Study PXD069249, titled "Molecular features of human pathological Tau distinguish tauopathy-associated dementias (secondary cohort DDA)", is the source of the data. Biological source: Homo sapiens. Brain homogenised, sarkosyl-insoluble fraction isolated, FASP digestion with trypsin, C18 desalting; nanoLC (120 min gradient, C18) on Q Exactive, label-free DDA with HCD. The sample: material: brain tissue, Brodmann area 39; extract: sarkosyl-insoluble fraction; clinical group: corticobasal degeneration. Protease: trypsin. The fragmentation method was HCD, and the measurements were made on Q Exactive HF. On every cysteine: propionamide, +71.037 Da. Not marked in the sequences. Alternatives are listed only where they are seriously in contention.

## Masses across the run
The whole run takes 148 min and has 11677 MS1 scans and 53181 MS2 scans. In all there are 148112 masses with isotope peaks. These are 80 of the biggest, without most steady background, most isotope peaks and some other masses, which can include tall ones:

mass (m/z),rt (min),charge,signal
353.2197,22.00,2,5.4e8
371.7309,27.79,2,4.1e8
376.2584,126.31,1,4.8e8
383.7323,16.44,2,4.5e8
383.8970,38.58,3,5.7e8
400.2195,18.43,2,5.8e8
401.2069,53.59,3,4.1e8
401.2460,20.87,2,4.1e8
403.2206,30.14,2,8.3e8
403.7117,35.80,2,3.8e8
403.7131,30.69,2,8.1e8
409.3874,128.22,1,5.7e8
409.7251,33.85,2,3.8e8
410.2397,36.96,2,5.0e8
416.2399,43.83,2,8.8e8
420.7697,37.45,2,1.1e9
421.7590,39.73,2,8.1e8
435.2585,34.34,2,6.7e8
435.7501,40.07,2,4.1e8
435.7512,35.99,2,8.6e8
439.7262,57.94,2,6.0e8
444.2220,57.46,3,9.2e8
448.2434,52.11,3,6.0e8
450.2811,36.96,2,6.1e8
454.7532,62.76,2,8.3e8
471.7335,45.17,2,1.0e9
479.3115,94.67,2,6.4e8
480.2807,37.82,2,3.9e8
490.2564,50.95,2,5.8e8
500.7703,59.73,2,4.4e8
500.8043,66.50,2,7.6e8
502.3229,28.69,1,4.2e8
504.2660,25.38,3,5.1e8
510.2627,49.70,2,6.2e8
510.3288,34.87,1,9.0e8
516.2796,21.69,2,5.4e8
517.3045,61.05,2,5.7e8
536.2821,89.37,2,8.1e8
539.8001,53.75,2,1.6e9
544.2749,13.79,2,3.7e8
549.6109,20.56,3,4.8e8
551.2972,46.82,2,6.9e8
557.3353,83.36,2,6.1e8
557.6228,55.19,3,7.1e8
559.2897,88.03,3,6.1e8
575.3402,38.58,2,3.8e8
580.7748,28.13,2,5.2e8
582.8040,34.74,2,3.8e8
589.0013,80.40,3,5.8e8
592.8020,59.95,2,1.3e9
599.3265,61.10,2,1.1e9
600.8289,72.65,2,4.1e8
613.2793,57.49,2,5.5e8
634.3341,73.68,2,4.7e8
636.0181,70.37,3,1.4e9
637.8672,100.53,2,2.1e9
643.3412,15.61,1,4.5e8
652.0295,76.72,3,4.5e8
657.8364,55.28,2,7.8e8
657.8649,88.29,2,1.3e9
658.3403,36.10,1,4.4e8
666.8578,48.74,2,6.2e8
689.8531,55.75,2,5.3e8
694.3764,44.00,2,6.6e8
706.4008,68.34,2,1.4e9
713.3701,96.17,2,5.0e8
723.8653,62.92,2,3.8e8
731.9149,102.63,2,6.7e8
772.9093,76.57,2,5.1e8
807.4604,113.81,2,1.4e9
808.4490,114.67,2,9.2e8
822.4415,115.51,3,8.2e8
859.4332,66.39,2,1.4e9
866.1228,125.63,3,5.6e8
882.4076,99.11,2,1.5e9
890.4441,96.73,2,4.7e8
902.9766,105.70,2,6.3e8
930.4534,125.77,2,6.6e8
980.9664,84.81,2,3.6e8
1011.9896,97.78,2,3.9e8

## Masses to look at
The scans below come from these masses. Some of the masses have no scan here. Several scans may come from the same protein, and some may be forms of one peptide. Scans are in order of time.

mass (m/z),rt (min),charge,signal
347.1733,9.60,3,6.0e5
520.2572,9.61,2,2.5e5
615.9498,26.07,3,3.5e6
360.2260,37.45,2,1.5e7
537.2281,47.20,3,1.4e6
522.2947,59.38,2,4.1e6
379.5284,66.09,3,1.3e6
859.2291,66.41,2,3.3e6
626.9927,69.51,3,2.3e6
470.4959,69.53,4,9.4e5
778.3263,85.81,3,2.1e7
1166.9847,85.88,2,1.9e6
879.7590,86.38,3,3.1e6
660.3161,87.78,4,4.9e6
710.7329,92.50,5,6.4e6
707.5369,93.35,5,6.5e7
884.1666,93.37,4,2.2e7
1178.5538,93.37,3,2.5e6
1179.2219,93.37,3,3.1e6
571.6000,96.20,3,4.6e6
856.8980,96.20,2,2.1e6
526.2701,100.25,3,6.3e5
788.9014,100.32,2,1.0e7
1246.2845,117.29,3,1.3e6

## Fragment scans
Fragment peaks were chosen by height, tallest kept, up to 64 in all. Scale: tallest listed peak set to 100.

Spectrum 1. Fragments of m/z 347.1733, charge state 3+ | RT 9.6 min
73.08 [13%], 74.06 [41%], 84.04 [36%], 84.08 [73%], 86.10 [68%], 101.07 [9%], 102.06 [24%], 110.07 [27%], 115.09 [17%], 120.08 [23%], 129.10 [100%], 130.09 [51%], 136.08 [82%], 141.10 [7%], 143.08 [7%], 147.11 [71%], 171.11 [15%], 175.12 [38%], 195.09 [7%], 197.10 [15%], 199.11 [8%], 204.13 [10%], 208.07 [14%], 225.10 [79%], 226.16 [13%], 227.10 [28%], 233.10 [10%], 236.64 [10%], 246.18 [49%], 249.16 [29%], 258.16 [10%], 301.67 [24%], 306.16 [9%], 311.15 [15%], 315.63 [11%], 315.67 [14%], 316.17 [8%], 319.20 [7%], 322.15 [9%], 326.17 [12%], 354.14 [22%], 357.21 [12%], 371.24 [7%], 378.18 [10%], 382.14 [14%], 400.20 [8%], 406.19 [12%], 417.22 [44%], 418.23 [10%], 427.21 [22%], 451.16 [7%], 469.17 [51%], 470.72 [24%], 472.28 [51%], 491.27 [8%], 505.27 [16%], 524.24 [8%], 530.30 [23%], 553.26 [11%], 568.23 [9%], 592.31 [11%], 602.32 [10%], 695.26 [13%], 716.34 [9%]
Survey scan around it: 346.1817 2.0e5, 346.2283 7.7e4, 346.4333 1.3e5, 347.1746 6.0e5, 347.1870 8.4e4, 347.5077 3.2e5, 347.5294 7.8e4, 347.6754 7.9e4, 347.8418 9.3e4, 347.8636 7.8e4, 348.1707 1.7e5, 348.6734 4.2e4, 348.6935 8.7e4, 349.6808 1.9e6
Possible identities: {"VSHEDPEVK": "firm"}
Fragment annotation:
y1-H2O: 129.10
Imm-K-NH3: 84.08
y1: 147.11
y4: 472.28
y1-NH3: 130.09
internal-SHED: 469.17
y2: 246.18
y1++: 74.06
Imm-E-H2O: 84.04
Imm-H: 110.07
y8++: 470.72
Imm-E: 102.06
y7++: 427.21
internal-SHE: 354.14
internal-HED: 382.14
internal-PEV: 326.17
y3-H2O: 357.21
y4++: 236.64
y6: 716.34
b5: 568.23

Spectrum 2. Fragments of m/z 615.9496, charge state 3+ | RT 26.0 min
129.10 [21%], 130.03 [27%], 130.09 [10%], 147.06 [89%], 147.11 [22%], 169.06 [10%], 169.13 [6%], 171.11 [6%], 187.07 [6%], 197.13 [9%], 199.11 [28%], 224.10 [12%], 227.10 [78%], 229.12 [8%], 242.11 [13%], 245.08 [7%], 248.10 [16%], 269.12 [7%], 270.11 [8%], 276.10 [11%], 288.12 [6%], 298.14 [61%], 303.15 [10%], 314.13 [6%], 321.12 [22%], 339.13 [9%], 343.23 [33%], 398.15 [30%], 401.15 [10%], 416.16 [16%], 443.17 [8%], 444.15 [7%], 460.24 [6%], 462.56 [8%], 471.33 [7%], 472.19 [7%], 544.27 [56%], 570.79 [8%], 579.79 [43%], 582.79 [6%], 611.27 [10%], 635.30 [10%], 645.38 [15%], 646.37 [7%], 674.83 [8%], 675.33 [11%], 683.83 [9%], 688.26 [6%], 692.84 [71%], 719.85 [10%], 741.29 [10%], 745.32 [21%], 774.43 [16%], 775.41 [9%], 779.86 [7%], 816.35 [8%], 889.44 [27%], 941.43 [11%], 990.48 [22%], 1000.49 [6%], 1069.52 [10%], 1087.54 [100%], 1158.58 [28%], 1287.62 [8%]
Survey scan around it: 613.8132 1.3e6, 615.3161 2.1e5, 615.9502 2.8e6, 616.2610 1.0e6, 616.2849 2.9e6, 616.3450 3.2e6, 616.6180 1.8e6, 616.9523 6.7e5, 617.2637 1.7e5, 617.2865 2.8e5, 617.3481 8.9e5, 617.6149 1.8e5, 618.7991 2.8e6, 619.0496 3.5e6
Possible identities: {"EGTCPEAPTDECKPVK": "firm"}
Fragment annotation:
y9: 1087.54
internal-PE: 227.10
y12++: 692.84
internal-PEA: 298.14
y9++: 544.27
y10++: 579.79
y3: 343.23
internal-PT: 199.11
y10: 1158.58
y7: 889.44
y8: 990.48
y1: 147.11
y1-H2O: 129.10
internal-PTDECK: 745.32
internal-TC-CO: 248.10
y5: 645.38
internal-TC: 276.10
internal-CK: 303.15
b2-H2O: 169.06
internal-CPE: 401.15
y1-NH3: 130.09
internal-PEAPTD: 611.27
y9-H2O: 1069.52
y11-H2O++: 635.30
internal-PV: 197.13
y12-H2O++: 683.83
b3-H2O: 270.11
y10-H2O++: 570.79
y11: 1287.62
internal-PTDE: 443.17
b4-H2O: 444.15
y4: 471.33
internal-DE: 245.08
internal-CPEA: 472.19
y13++: 779.86
b2: 187.07
b6: 688.26
internal-PTD: 314.13
b3: 288.12
internal-PV-CO: 169.13
internal-PT-CO: 171.11

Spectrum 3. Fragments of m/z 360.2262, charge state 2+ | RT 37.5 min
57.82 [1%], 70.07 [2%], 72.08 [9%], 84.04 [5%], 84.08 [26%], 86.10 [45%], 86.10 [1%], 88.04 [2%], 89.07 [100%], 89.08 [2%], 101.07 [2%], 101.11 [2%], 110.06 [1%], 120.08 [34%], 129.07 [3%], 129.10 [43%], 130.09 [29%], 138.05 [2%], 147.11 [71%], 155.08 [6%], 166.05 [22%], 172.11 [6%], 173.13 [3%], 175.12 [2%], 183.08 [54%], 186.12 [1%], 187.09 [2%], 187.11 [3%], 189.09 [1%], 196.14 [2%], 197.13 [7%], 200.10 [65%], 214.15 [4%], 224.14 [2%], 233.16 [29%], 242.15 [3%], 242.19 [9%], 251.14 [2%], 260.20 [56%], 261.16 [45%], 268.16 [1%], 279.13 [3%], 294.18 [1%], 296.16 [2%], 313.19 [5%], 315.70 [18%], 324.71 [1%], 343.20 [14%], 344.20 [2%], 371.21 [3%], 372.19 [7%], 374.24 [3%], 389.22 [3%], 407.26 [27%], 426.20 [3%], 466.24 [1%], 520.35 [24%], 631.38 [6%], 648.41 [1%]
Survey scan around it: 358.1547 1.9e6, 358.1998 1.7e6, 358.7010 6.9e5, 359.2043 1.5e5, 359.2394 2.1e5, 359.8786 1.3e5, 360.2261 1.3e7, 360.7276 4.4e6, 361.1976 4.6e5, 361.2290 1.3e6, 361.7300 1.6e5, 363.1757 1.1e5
Possible identities: {"GLAAFLK": "tentative", "AAAVFIK": "speculative"}
The fragments do not clearly separate these candidates.
Fragment annotation (first sequence):
y1: 147.11
y2: 260.20
Imm-L/I: 86.10
y1-H2O: 129.10
Imm-F: 120.08
y1-NH3: 130.09
y3: 407.26
Imm-K-NH3: 84.08
y2-H2O: 242.19
b4: 313.19
a3: 214.15
b3: 242.15
Imm-K: 101.11
b3-H2O: 224.14

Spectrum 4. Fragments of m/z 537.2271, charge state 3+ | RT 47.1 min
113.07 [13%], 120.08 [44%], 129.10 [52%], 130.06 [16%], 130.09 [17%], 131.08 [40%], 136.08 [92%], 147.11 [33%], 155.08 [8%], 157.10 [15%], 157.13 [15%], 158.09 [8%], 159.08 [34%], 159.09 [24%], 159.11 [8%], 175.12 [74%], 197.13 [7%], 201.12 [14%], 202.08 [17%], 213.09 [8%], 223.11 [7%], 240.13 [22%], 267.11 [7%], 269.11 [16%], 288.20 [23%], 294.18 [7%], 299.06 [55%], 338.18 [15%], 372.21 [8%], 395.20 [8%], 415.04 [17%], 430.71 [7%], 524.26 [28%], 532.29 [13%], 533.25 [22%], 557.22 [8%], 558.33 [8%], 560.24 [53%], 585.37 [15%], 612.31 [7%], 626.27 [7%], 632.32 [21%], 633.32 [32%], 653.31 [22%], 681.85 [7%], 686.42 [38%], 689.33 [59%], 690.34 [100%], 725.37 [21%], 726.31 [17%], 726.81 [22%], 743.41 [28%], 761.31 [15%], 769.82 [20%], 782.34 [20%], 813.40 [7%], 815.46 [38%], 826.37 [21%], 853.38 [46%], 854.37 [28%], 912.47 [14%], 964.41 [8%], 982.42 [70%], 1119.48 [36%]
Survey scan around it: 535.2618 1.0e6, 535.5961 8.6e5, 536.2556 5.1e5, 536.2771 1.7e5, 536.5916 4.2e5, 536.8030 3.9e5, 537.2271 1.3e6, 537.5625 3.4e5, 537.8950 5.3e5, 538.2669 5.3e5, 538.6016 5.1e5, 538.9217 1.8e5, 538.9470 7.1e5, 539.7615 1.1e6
Possible identities: {"ASSNMHEAEEWYR": "firm"}
Fragment annotation:
Imm-Y: 136.08
y1: 175.12
y7: 982.42
y8++: 560.24
y6: 853.38
a2: 131.08
y8: 1119.48
b2: 159.08
y3: 524.26
Imm-W: 159.09
y4: 653.31
y11++ 13C: 726.81
y12++: 769.82
y5: 782.34
y11++: 726.31
y12-NH3++: 761.31
y2: 338.18
y7-H2O: 964.41
y1-NH3: 158.09

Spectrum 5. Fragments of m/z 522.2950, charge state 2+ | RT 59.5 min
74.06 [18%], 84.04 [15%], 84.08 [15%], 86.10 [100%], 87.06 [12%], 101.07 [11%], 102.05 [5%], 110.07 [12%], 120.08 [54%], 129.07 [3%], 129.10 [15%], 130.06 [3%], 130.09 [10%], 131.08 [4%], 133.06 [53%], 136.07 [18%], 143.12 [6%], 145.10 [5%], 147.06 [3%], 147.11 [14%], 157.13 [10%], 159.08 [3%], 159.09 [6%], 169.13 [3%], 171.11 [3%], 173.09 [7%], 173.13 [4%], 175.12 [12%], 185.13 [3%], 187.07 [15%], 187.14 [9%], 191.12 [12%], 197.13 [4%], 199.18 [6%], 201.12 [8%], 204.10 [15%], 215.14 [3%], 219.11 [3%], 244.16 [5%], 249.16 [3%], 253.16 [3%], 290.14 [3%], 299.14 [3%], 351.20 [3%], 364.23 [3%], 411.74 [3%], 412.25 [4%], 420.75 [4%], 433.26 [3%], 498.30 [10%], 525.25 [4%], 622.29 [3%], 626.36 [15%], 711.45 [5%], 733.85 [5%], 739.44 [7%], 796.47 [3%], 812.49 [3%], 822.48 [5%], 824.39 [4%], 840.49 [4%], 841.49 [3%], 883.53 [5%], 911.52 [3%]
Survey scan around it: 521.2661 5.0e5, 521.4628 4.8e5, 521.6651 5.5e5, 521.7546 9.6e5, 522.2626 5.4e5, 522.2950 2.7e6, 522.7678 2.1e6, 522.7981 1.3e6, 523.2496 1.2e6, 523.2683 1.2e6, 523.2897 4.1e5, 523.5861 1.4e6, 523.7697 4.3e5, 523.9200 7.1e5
Possible identities: {"LRLDQLTAN": "firm"}
Fragment annotation:
Imm-L/I: 86.10
y1: 133.06
Imm-T: 74.06
y2: 204.10
y2-NH3: 187.07
Imm-Q-NH3: 84.04
b5: 626.36
Imm-N: 87.06
Imm-Q: 101.07
b4: 498.30
b6: 739.44
a6: 711.45
b7-H2O: 822.48
a8: 883.53
b7++: 420.75
b7: 840.49
b2-NH3: 253.16
b7-H2O++: 411.74
b8: 911.52
a7: 812.49

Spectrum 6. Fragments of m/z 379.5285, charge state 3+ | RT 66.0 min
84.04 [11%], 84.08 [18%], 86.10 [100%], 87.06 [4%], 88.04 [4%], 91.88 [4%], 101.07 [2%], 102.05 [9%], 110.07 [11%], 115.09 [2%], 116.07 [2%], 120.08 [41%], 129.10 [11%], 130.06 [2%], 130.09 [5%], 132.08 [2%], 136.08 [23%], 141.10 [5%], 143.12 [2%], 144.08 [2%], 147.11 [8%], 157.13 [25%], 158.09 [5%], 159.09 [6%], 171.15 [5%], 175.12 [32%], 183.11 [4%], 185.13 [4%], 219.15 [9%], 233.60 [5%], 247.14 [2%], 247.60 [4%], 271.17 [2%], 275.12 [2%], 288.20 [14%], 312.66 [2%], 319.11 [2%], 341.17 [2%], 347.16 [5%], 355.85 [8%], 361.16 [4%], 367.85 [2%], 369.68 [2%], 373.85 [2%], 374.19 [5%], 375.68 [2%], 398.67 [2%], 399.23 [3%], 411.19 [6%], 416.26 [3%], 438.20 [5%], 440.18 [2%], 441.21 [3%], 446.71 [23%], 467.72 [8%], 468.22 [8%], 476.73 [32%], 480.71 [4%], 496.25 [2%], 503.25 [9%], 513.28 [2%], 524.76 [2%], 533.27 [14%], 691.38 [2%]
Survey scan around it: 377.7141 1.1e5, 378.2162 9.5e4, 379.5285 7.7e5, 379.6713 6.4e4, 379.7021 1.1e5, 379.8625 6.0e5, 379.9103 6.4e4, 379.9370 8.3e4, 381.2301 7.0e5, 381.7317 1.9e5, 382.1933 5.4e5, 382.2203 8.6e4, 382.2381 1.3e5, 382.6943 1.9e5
Possible identities: {"ALAAELNQLR with a calcium ion in place of two protons (+37.947 Da) (unlocalised)": "good"}
Fragment annotation:
Imm-L/I: 86.10
y8++: 476.73
y1: 175.12
a2: 157.13
y2: 288.20
y9++: 533.27
Imm-Q-NH3: 84.04
y8-NH3++: 468.22
y9+++: 355.85
y8-H2O++: 467.72
y1-NH3: 158.09
Imm-N: 87.06
b2: 185.13
y3-NH3: 399.23
y7++: 441.21
y3: 416.26
y9-NH3++: 524.76
y2-NH3: 271.17
Imm-Q: 101.07
precursor-NH3+++: 373.85
y4-NH3: 513.28

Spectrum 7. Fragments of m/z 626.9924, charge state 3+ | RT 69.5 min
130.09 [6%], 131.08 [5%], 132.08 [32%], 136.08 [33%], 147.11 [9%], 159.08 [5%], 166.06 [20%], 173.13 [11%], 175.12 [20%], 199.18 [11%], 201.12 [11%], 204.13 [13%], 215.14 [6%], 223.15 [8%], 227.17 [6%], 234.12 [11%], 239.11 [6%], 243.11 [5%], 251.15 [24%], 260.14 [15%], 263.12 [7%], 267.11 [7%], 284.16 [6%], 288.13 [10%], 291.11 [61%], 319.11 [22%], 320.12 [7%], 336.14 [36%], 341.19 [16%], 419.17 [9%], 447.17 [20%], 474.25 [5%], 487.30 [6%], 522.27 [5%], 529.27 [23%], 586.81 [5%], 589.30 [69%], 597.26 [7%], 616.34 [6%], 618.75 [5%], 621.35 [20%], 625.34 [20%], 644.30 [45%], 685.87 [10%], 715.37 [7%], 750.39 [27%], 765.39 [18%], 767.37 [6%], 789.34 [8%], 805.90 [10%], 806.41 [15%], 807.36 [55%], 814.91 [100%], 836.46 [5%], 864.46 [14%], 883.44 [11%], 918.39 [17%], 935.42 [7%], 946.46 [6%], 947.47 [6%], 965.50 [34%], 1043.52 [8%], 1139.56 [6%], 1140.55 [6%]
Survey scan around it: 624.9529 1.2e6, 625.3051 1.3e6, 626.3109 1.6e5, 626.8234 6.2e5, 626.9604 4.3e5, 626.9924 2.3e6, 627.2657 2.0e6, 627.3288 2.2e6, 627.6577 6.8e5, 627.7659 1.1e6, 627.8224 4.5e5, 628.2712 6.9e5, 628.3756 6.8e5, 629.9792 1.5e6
Possible identities: {"IHEEEVRELQEQLAR": "firm"}
Fragment annotation:
y13++: 814.91
y14+++: 589.30
y12++: 750.39
b2: 251.15
y1: 175.12
y10++: 621.35
y13-NH3++: 806.41
y14++: 883.44
y13-H2O++: 805.90
y11++: 685.87
a2: 223.15
y5: 616.34
y4: 487.30

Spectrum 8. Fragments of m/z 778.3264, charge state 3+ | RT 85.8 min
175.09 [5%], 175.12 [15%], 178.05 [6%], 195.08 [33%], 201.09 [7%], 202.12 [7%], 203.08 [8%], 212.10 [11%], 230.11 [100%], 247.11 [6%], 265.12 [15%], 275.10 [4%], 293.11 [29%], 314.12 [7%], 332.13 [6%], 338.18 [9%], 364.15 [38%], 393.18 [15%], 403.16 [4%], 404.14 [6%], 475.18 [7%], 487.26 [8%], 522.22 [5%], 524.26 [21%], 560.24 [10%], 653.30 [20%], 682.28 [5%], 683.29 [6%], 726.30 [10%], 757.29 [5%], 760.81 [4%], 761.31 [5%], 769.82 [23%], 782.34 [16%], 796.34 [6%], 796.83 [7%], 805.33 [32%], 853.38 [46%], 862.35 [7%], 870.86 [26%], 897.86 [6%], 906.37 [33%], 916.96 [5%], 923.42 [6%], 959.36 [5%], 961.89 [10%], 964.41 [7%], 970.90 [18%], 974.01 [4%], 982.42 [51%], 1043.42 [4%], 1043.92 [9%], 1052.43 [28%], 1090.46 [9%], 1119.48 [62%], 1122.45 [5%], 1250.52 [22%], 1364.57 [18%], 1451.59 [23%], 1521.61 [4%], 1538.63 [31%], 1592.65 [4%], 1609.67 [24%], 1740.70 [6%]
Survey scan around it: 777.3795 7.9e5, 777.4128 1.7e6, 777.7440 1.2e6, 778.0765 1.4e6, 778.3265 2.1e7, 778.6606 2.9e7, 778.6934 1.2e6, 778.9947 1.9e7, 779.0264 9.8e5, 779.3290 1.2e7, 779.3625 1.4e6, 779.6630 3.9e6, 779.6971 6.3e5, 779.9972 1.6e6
Relative to scan 4, this peptide measures about 723.30 Da heavier. The peaks in common include that scan's y4, y5, y6, y7, y8, y8++, y11++ and y12++.
Possible identities: {"TQYEAMASSNMHEAEEWYR": "firm"}
Fragment annotation:
b2: 230.11
y8: 1119.48
y7: 982.42
y6: 853.38
internal-YEA: 364.15
y15++: 906.37
y13++: 805.33
y12: 1538.63
internal-YE: 293.11
y17++: 1052.43
y14++: 870.86
y13: 1609.67
y11: 1451.59
y12++: 769.82
y9: 1250.52
y3: 524.26
y4: 653.30
y16++: 970.90
y10: 1364.57
y5: 782.34
y1: 175.12
internal-YE-CO: 265.12
b3: 393.18
b2-H2O: 212.10
y8++: 560.24
y11++: 726.30
y16-H2O++: 961.89
y2: 338.18
y17-NH3++: 1043.92
internal-AM: 203.08
y7-H2O: 964.41
internal-EA: 201.09
a2: 202.12
y14-NH3++: 862.35
internal-EAM-H2O: 314.12
y13-NH3++: 796.83
internal-EAM: 332.13
y15-NH3++: 897.86
y14: 1740.70
y13-H2O++: 796.34
internal-AM-CO: 175.09
y12-NH3++: 761.31
b4: 522.22
y12-NH3: 1521.61
y17-H2O++: 1043.42
y12-H2O++: 760.81
y13-NH3: 1592.65
internal-YE-H2O: 275.10
internal-EAMA: 403.16

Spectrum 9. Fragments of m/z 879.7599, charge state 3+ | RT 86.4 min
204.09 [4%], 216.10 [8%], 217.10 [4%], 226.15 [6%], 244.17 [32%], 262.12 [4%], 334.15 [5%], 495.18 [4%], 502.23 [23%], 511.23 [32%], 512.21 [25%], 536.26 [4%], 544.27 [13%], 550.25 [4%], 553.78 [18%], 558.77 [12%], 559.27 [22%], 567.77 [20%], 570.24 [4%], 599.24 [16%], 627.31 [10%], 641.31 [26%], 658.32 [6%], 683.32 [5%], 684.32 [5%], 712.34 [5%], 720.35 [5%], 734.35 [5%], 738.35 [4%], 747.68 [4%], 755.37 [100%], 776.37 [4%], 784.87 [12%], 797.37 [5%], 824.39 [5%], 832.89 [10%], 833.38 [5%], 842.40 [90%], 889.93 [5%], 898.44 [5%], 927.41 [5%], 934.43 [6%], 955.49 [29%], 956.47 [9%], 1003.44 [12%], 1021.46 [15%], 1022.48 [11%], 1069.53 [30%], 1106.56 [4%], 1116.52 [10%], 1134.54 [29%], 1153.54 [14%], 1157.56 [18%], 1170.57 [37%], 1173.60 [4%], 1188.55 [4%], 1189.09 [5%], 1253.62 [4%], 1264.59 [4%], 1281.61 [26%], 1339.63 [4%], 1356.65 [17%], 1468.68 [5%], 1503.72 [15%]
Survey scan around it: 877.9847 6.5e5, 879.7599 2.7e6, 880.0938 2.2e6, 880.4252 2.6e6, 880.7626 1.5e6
Possible identities: {"FNGGGHINHSIFWTNLSPNGGGEPK": "firm"}
Fragment annotation:
y8: 755.37
y9: 842.40
y12: 1170.57
y2: 244.17
b10++: 511.23
y11: 1069.53
y10: 955.49
b11: 1134.54
b12: 1281.61
b12++: 641.31
internal-PNGGGE: 512.21
b10-H2O++: 502.23
b11-NH3++: 559.27
b11++: 567.77
y13: 1356.65
b10: 1021.46
y14: 1503.72
y12-NH3: 1153.54
y6: 544.27
b14++: 784.87
b11-H2O++: 558.77
b10-H2O: 1003.44
b15-H2O++: 832.89
b11-H2O: 1116.52
internal-TN: 216.10
b9: 934.43
y7: 658.32
y2-H2O: 226.15
b15-NH3++: 833.38
b13++: 734.35
b8: 797.37
b7: 683.32
b16++: 898.44
b16-NH3++: 889.93
y9-H2O: 824.39
b6: 570.24
b12-NH3: 1264.59
b2: 262.12
y13-NH3: 1339.63
a12: 1253.62
b23-H2O++: 1188.55

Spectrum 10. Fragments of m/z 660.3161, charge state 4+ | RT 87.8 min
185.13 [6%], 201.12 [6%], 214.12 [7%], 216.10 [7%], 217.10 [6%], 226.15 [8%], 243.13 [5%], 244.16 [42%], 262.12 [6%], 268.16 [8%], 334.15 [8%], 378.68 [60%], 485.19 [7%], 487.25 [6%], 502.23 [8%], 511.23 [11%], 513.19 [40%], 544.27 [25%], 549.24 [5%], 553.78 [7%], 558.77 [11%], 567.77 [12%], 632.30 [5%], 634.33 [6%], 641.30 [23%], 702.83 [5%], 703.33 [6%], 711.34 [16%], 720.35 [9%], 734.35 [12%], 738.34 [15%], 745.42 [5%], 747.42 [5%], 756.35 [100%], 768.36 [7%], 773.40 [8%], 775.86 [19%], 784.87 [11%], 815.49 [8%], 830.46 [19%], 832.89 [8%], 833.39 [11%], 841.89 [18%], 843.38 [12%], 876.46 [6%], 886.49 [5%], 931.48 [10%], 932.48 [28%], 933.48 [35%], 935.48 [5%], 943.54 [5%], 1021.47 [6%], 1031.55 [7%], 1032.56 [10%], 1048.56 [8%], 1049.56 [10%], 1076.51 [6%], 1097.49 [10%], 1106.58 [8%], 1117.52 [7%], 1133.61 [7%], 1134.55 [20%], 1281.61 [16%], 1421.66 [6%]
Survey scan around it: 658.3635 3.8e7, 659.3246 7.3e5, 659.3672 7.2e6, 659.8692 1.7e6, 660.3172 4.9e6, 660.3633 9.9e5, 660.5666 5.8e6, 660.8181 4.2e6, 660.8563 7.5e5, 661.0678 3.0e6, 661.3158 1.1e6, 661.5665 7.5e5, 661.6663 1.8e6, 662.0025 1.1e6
Compared with scan 9, this peptide measures about 0.98 Da heavier. The peaks in common include scan 9's b11, b11++, b12, b12++, b13++, b14++, y2 and y6. Moved by the same mass: that scan's y8 to 756.35, y9 to 843.38.
Possible identities: {"FNGGGHINHSIFWTNLSPN(deam)GGGEPK": "firm"}
Fragment annotation:
y8: 756.35
y8++: 378.68
y2: 244.16
internal-PN(deam)GGGE: 513.19
y6: 544.27
b12++: 641.30
b11: 1134.55
b14-H2O++: 775.86
b15++: 841.89
b12: 1281.61
y8-H2O: 738.34
b11++: 567.77
y9: 843.38
b13++: 734.35
b10++: 511.23
b14++: 784.87
b15-H2O++ 13C: 833.39
b11-H2O++: 558.77
b10-H2O++: 502.23
y2-H2O: 226.15
internal-FW: 334.15
b15-H2O++: 832.89
internal-TN: 216.10
b11-NH3: 1117.52
b2: 262.12
y5: 487.25
internal-SI: 201.12
internal-FWTN: 549.24
b12-H2O++: 632.30

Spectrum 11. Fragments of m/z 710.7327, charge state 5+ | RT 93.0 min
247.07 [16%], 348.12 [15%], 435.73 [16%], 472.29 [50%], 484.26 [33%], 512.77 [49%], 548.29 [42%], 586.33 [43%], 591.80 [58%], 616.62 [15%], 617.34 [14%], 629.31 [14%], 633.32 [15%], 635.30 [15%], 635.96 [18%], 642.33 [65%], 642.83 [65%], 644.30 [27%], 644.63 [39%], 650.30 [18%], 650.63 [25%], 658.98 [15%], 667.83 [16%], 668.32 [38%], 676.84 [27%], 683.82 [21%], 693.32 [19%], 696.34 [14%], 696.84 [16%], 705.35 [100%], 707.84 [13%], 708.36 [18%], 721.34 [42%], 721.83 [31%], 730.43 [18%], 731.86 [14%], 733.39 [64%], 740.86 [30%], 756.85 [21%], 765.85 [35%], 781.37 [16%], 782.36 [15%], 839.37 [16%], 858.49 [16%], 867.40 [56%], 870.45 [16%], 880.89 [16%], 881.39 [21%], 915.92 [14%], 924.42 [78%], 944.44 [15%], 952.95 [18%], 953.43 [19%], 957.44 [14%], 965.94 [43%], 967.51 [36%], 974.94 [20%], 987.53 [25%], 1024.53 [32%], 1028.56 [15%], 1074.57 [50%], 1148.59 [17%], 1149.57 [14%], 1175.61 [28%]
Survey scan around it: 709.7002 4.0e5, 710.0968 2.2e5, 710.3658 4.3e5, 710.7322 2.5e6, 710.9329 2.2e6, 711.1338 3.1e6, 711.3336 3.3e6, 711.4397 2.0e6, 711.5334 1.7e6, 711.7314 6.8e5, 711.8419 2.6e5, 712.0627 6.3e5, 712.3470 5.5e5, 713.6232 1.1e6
Possible identities: no reliable match

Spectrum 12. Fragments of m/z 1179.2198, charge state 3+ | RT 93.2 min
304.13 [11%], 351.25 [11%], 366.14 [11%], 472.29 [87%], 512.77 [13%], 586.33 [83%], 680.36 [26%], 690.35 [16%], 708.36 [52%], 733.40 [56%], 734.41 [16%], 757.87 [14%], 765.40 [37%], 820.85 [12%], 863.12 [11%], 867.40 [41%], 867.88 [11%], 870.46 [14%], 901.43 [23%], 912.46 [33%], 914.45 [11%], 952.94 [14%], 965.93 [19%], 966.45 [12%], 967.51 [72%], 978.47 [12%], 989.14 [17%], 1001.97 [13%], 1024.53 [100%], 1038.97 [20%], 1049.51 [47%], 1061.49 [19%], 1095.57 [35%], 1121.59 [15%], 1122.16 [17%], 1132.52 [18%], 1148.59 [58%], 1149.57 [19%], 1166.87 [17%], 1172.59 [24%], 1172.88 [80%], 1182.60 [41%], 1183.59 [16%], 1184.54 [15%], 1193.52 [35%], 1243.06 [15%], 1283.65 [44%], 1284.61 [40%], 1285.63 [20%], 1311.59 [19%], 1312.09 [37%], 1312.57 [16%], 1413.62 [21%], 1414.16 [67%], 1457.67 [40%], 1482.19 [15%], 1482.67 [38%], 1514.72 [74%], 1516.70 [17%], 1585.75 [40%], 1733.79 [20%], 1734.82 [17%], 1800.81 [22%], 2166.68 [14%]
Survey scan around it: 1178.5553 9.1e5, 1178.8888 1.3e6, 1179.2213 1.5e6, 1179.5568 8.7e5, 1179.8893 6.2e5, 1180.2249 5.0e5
Possible identities: {"GLTEGLHGFHVHEFGDNTAGCTSAGPHFNPLSR as its M+2 isotope": "firm"}
Fragment annotation:
y9: 1024.53
y4: 472.29
y5: 586.33
precursor-NH3+++: 1172.88
y14: 1514.72
y8: 967.51
b11: 1148.59
y6: 733.40
b7: 708.36
b10: 1049.51
y12: 1283.65
b16++: 867.40
y11: 1182.60
y13: 1457.67
y15: 1585.75
b8: 765.40
y24++ 13C: 1312.09
y10: 1095.57
y22++: 1193.52
b9: 912.46
y17: 1800.81
y26++: 1413.62
b12: 1285.63
b16: 1733.79
b20++: 1038.97
y24++: 1311.59
b18-H2O++: 965.93
b7-H2O: 690.35
y27++: 1482.19
y22-H2O++: 1184.54
y23++: 1243.06
y7: 870.46
y14++: 757.87
y9++: 512.77
b18-NH3++: 966.45

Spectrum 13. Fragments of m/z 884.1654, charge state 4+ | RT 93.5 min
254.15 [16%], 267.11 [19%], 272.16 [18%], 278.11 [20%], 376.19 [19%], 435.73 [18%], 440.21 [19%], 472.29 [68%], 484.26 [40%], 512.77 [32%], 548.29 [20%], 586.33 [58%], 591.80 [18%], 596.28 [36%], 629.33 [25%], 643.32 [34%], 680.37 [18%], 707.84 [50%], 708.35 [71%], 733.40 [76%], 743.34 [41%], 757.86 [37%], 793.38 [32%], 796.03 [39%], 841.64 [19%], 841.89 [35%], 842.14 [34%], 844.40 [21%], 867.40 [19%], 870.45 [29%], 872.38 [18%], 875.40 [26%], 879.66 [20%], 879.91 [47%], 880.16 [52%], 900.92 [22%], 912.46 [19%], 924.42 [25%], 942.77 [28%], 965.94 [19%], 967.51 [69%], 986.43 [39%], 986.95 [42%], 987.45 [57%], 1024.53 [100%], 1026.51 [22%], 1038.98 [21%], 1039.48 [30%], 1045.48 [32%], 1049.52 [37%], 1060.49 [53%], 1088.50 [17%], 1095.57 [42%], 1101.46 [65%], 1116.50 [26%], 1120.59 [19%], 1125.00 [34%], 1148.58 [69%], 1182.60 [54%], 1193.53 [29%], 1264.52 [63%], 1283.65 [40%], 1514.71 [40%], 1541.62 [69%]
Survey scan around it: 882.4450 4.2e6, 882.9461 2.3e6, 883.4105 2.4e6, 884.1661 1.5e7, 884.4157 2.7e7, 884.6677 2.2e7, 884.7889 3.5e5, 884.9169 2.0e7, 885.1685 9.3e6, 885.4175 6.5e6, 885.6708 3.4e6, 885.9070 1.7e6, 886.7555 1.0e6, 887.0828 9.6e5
Possible identities: {"GLTEGLHGFHVHEFGDNTAGCTSAGPHFNPLSR": "firm"}
Fragment annotation:
y9: 1024.53
y6: 733.40
y8: 967.51
b11: 1148.58
y4: 472.29
y5: 586.33
y19++ 13C: 987.45
y11: 1182.60
y20++: 1060.49
precursor-NH3++++ 13C: 880.16
b13++: 707.84
precursor-NH3++++: 879.91
y19++: 986.95
y10: 1095.57
y8++: 484.26
y12: 1283.65
y14: 1514.71
y22+++: 796.03
y14++: 757.86
b10: 1049.52
y31++++ 13C: 841.89
y21++: 1125.00
b12++: 643.32
y31++++ 13C2: 842.14
y9++: 512.77
y15++: 793.38
b20++ 13C: 1039.48
y22++: 1193.53
y7: 870.45
y26+++: 942.77
y21-NH3++: 1116.50
b17++: 924.42
y17++: 900.92
b20++: 1038.98
y10++: 548.29
precursor-H2O++++: 879.66
b16++: 867.40
a11: 1120.59
b9: 912.46
y31++++: 841.64
b18-H2O++: 965.94
b5-H2O: 440.21
internal-HE: 267.11
b3: 272.16
y11++: 591.80
y7++: 435.73
b3-H2O: 254.15

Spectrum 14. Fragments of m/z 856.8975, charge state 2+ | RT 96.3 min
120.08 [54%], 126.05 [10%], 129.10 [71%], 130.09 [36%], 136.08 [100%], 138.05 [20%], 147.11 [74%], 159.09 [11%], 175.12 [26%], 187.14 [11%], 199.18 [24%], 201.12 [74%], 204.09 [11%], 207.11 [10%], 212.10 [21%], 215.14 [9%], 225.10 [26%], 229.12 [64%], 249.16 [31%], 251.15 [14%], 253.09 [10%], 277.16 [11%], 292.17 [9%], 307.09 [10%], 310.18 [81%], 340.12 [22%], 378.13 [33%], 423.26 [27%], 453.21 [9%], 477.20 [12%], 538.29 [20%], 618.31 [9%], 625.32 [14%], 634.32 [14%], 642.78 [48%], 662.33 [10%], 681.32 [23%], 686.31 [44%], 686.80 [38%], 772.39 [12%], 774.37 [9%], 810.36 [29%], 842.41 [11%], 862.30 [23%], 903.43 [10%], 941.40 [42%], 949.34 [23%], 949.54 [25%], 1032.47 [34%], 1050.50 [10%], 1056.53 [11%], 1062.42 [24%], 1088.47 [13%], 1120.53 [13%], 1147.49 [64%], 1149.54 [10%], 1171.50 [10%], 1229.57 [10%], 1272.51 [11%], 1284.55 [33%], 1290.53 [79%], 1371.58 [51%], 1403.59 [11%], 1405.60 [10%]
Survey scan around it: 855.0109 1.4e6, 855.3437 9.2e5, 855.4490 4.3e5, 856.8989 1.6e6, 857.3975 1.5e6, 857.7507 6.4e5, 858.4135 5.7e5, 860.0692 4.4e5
Possible identities: {"DLISHDEMFSDIYK": "firm"}
Fragment annotation:
Imm-Y: 136.08
y2: 310.18
b11: 1290.53
a2: 201.12
y1: 147.11
y1-H2O: 129.10
y9: 1147.49
b2: 229.12
Imm-F: 120.08
y11: 1371.58
y10++: 642.78
y11++: 686.31
b8: 941.40
y1-NH3: 130.09
y8: 1032.47
y10: 1284.55
internal-IY-CO: 249.16
b7: 810.36
y3: 423.26
internal-SH: 225.10
b6: 681.32
internal-SHD: 340.12
y4: 538.29
y5: 625.32
b9: 1088.47
y6: 772.39
b12: 1403.59
internal-IY: 277.16
b11-H2O: 1272.51
internal-HD: 253.09
y7: 903.43
internal-ISHD: 453.21
y2-H2O: 292.17

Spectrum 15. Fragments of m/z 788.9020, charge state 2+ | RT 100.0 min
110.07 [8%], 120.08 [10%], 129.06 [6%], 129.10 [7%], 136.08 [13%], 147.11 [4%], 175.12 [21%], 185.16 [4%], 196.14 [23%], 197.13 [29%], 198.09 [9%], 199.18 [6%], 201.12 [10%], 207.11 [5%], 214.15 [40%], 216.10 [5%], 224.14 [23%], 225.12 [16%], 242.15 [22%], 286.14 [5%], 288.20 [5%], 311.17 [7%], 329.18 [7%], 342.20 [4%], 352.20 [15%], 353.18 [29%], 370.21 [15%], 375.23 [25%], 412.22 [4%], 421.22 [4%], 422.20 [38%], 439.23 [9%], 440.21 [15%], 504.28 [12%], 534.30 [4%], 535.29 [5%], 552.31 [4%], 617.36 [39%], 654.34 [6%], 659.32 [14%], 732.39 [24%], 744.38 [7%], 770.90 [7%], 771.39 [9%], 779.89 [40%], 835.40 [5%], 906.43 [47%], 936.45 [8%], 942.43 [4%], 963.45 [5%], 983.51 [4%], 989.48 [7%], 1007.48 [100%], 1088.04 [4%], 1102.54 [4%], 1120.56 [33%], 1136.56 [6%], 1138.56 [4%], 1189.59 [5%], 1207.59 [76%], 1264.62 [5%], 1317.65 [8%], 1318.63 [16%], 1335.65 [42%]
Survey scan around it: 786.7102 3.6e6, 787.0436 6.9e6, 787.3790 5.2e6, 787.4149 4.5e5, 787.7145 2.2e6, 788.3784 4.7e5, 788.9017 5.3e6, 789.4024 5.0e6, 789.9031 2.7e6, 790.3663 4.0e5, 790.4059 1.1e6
Possible identities: {"QLQSLTCDLESLR": "firm"}
Fragment annotation:
y8: 1007.48
y10: 1207.59
y7: 906.43
y11: 1335.65
precursor-H2O++: 779.89
a2: 214.15
y5: 617.36
y9: 1120.56
b3-NH3: 353.18
y3: 375.23
y6: 732.39
b2-H2O: 224.14
b2: 242.15
y1: 175.12
b2-NH3: 225.12
y11-NH3: 1318.63
b3: 370.21
b3-H2O: 352.20
b4-NH3: 440.21
y11-H2O++: 659.32
y4: 504.28
internal-SL: 201.12
b4-H2O: 439.23
internal-QS-H2O: 198.09
y11-H2O: 1317.65
internal-LQS-H2O: 311.17
internal-LQS: 329.18
b6-NH3: 654.34
y2: 288.20
internal-QS: 216.10
y10-H2O: 1189.59
b5-H2O: 552.31
b8-H2O: 942.43

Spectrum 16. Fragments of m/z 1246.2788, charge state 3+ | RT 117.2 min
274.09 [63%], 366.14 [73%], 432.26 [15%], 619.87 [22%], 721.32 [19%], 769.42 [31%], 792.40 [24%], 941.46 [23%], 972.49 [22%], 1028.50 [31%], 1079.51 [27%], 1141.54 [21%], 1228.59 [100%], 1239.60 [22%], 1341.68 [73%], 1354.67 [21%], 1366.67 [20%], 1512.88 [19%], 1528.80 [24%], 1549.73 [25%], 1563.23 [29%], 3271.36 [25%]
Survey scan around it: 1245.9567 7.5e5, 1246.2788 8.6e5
Possible identities: {"HVGDLGNVTADKDGVADVSIEDSVISLSGDHCIIGR as its M+2 isotope": "tentative"}
Fragment annotation:
y11: 1228.59
y12: 1341.68
y6: 769.42
y9: 1028.50
b11: 1079.51
b16: 1549.73
b8: 792.40
y8: 941.46
precursor-H2O+++: 1239.60

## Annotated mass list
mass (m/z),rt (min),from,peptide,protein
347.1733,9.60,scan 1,VSHEDPEVK,Immunoglobulin gamma-1 heavy chain (P0DOX5) (or a close relative)
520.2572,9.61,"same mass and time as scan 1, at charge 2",VSHEDPEVK,Immunoglobulin gamma-1 heavy chain (P0DOX5) (or a close relative)
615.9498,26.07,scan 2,EGTCPEAPTDECKPVK,TF
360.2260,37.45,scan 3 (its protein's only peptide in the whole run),GLAAFLK (only a guess),"SF3B1, if the peptide is right (rests on one peptide)"
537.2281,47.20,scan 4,ASSNMHEAEEWYR,GFAP
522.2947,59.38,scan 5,LRLDQLTAN,GFAP
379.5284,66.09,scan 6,"ALAAELNQLR plus a calcium ion in place of two protons (+37.947 Da), site not determined",GFAP
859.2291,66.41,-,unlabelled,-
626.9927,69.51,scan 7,IHEEEVRELQEQLAR,GFAP
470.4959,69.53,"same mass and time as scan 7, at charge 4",IHEEEVRELQEQLAR,GFAP
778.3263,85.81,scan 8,TQYEAMASSNMHEAEEWYR,GFAP
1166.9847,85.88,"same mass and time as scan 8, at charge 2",TQYEAMASSNMHEAEEWYR,GFAP
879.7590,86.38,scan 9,FNGGGHINHSIFWTNLSPNGGGEPK,SOD2
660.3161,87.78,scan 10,FNGGGHINHSIFWTNLSPN(deam)GGGEPK,SOD2
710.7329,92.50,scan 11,unlabelled,-
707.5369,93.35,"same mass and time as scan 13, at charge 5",GLTEGLHGFHVHEFGDNTAGCTSAGPHFNPLSR,SOD1
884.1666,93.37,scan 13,GLTEGLHGFHVHEFGDNTAGCTSAGPHFNPLSR,SOD1
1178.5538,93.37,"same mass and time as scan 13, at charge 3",GLTEGLHGFHVHEFGDNTAGCTSAGPHFNPLSR,SOD1
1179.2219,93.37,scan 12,GLTEGLHGFHVHEFGDNTAGCTSAGPHFNPLSR as its M+2 isotope,SOD1
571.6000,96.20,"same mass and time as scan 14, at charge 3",DLISHDEMFSDIYK,TPT1
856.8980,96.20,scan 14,DLISHDEMFSDIYK,TPT1
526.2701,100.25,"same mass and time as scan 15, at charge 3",QLQSLTCDLESLR,GFAP
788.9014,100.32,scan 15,QLQSLTCDLESLR,GFAP
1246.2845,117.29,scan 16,HVGDLGNVTADKDGVADVSIEDSVISLSGDHCIIGR as its M+2 isotope (uncertain),"SOD1, if the peptide is right"

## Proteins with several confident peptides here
- Scans 4, 5, 6, 7, 8 and 15: 6 peptides of Glial fibrillary acidic protein (GFAP, P14136). These scans cover residues 96-105, 125-133, 203-217, 240-258 and 288-300 of its 432 residues.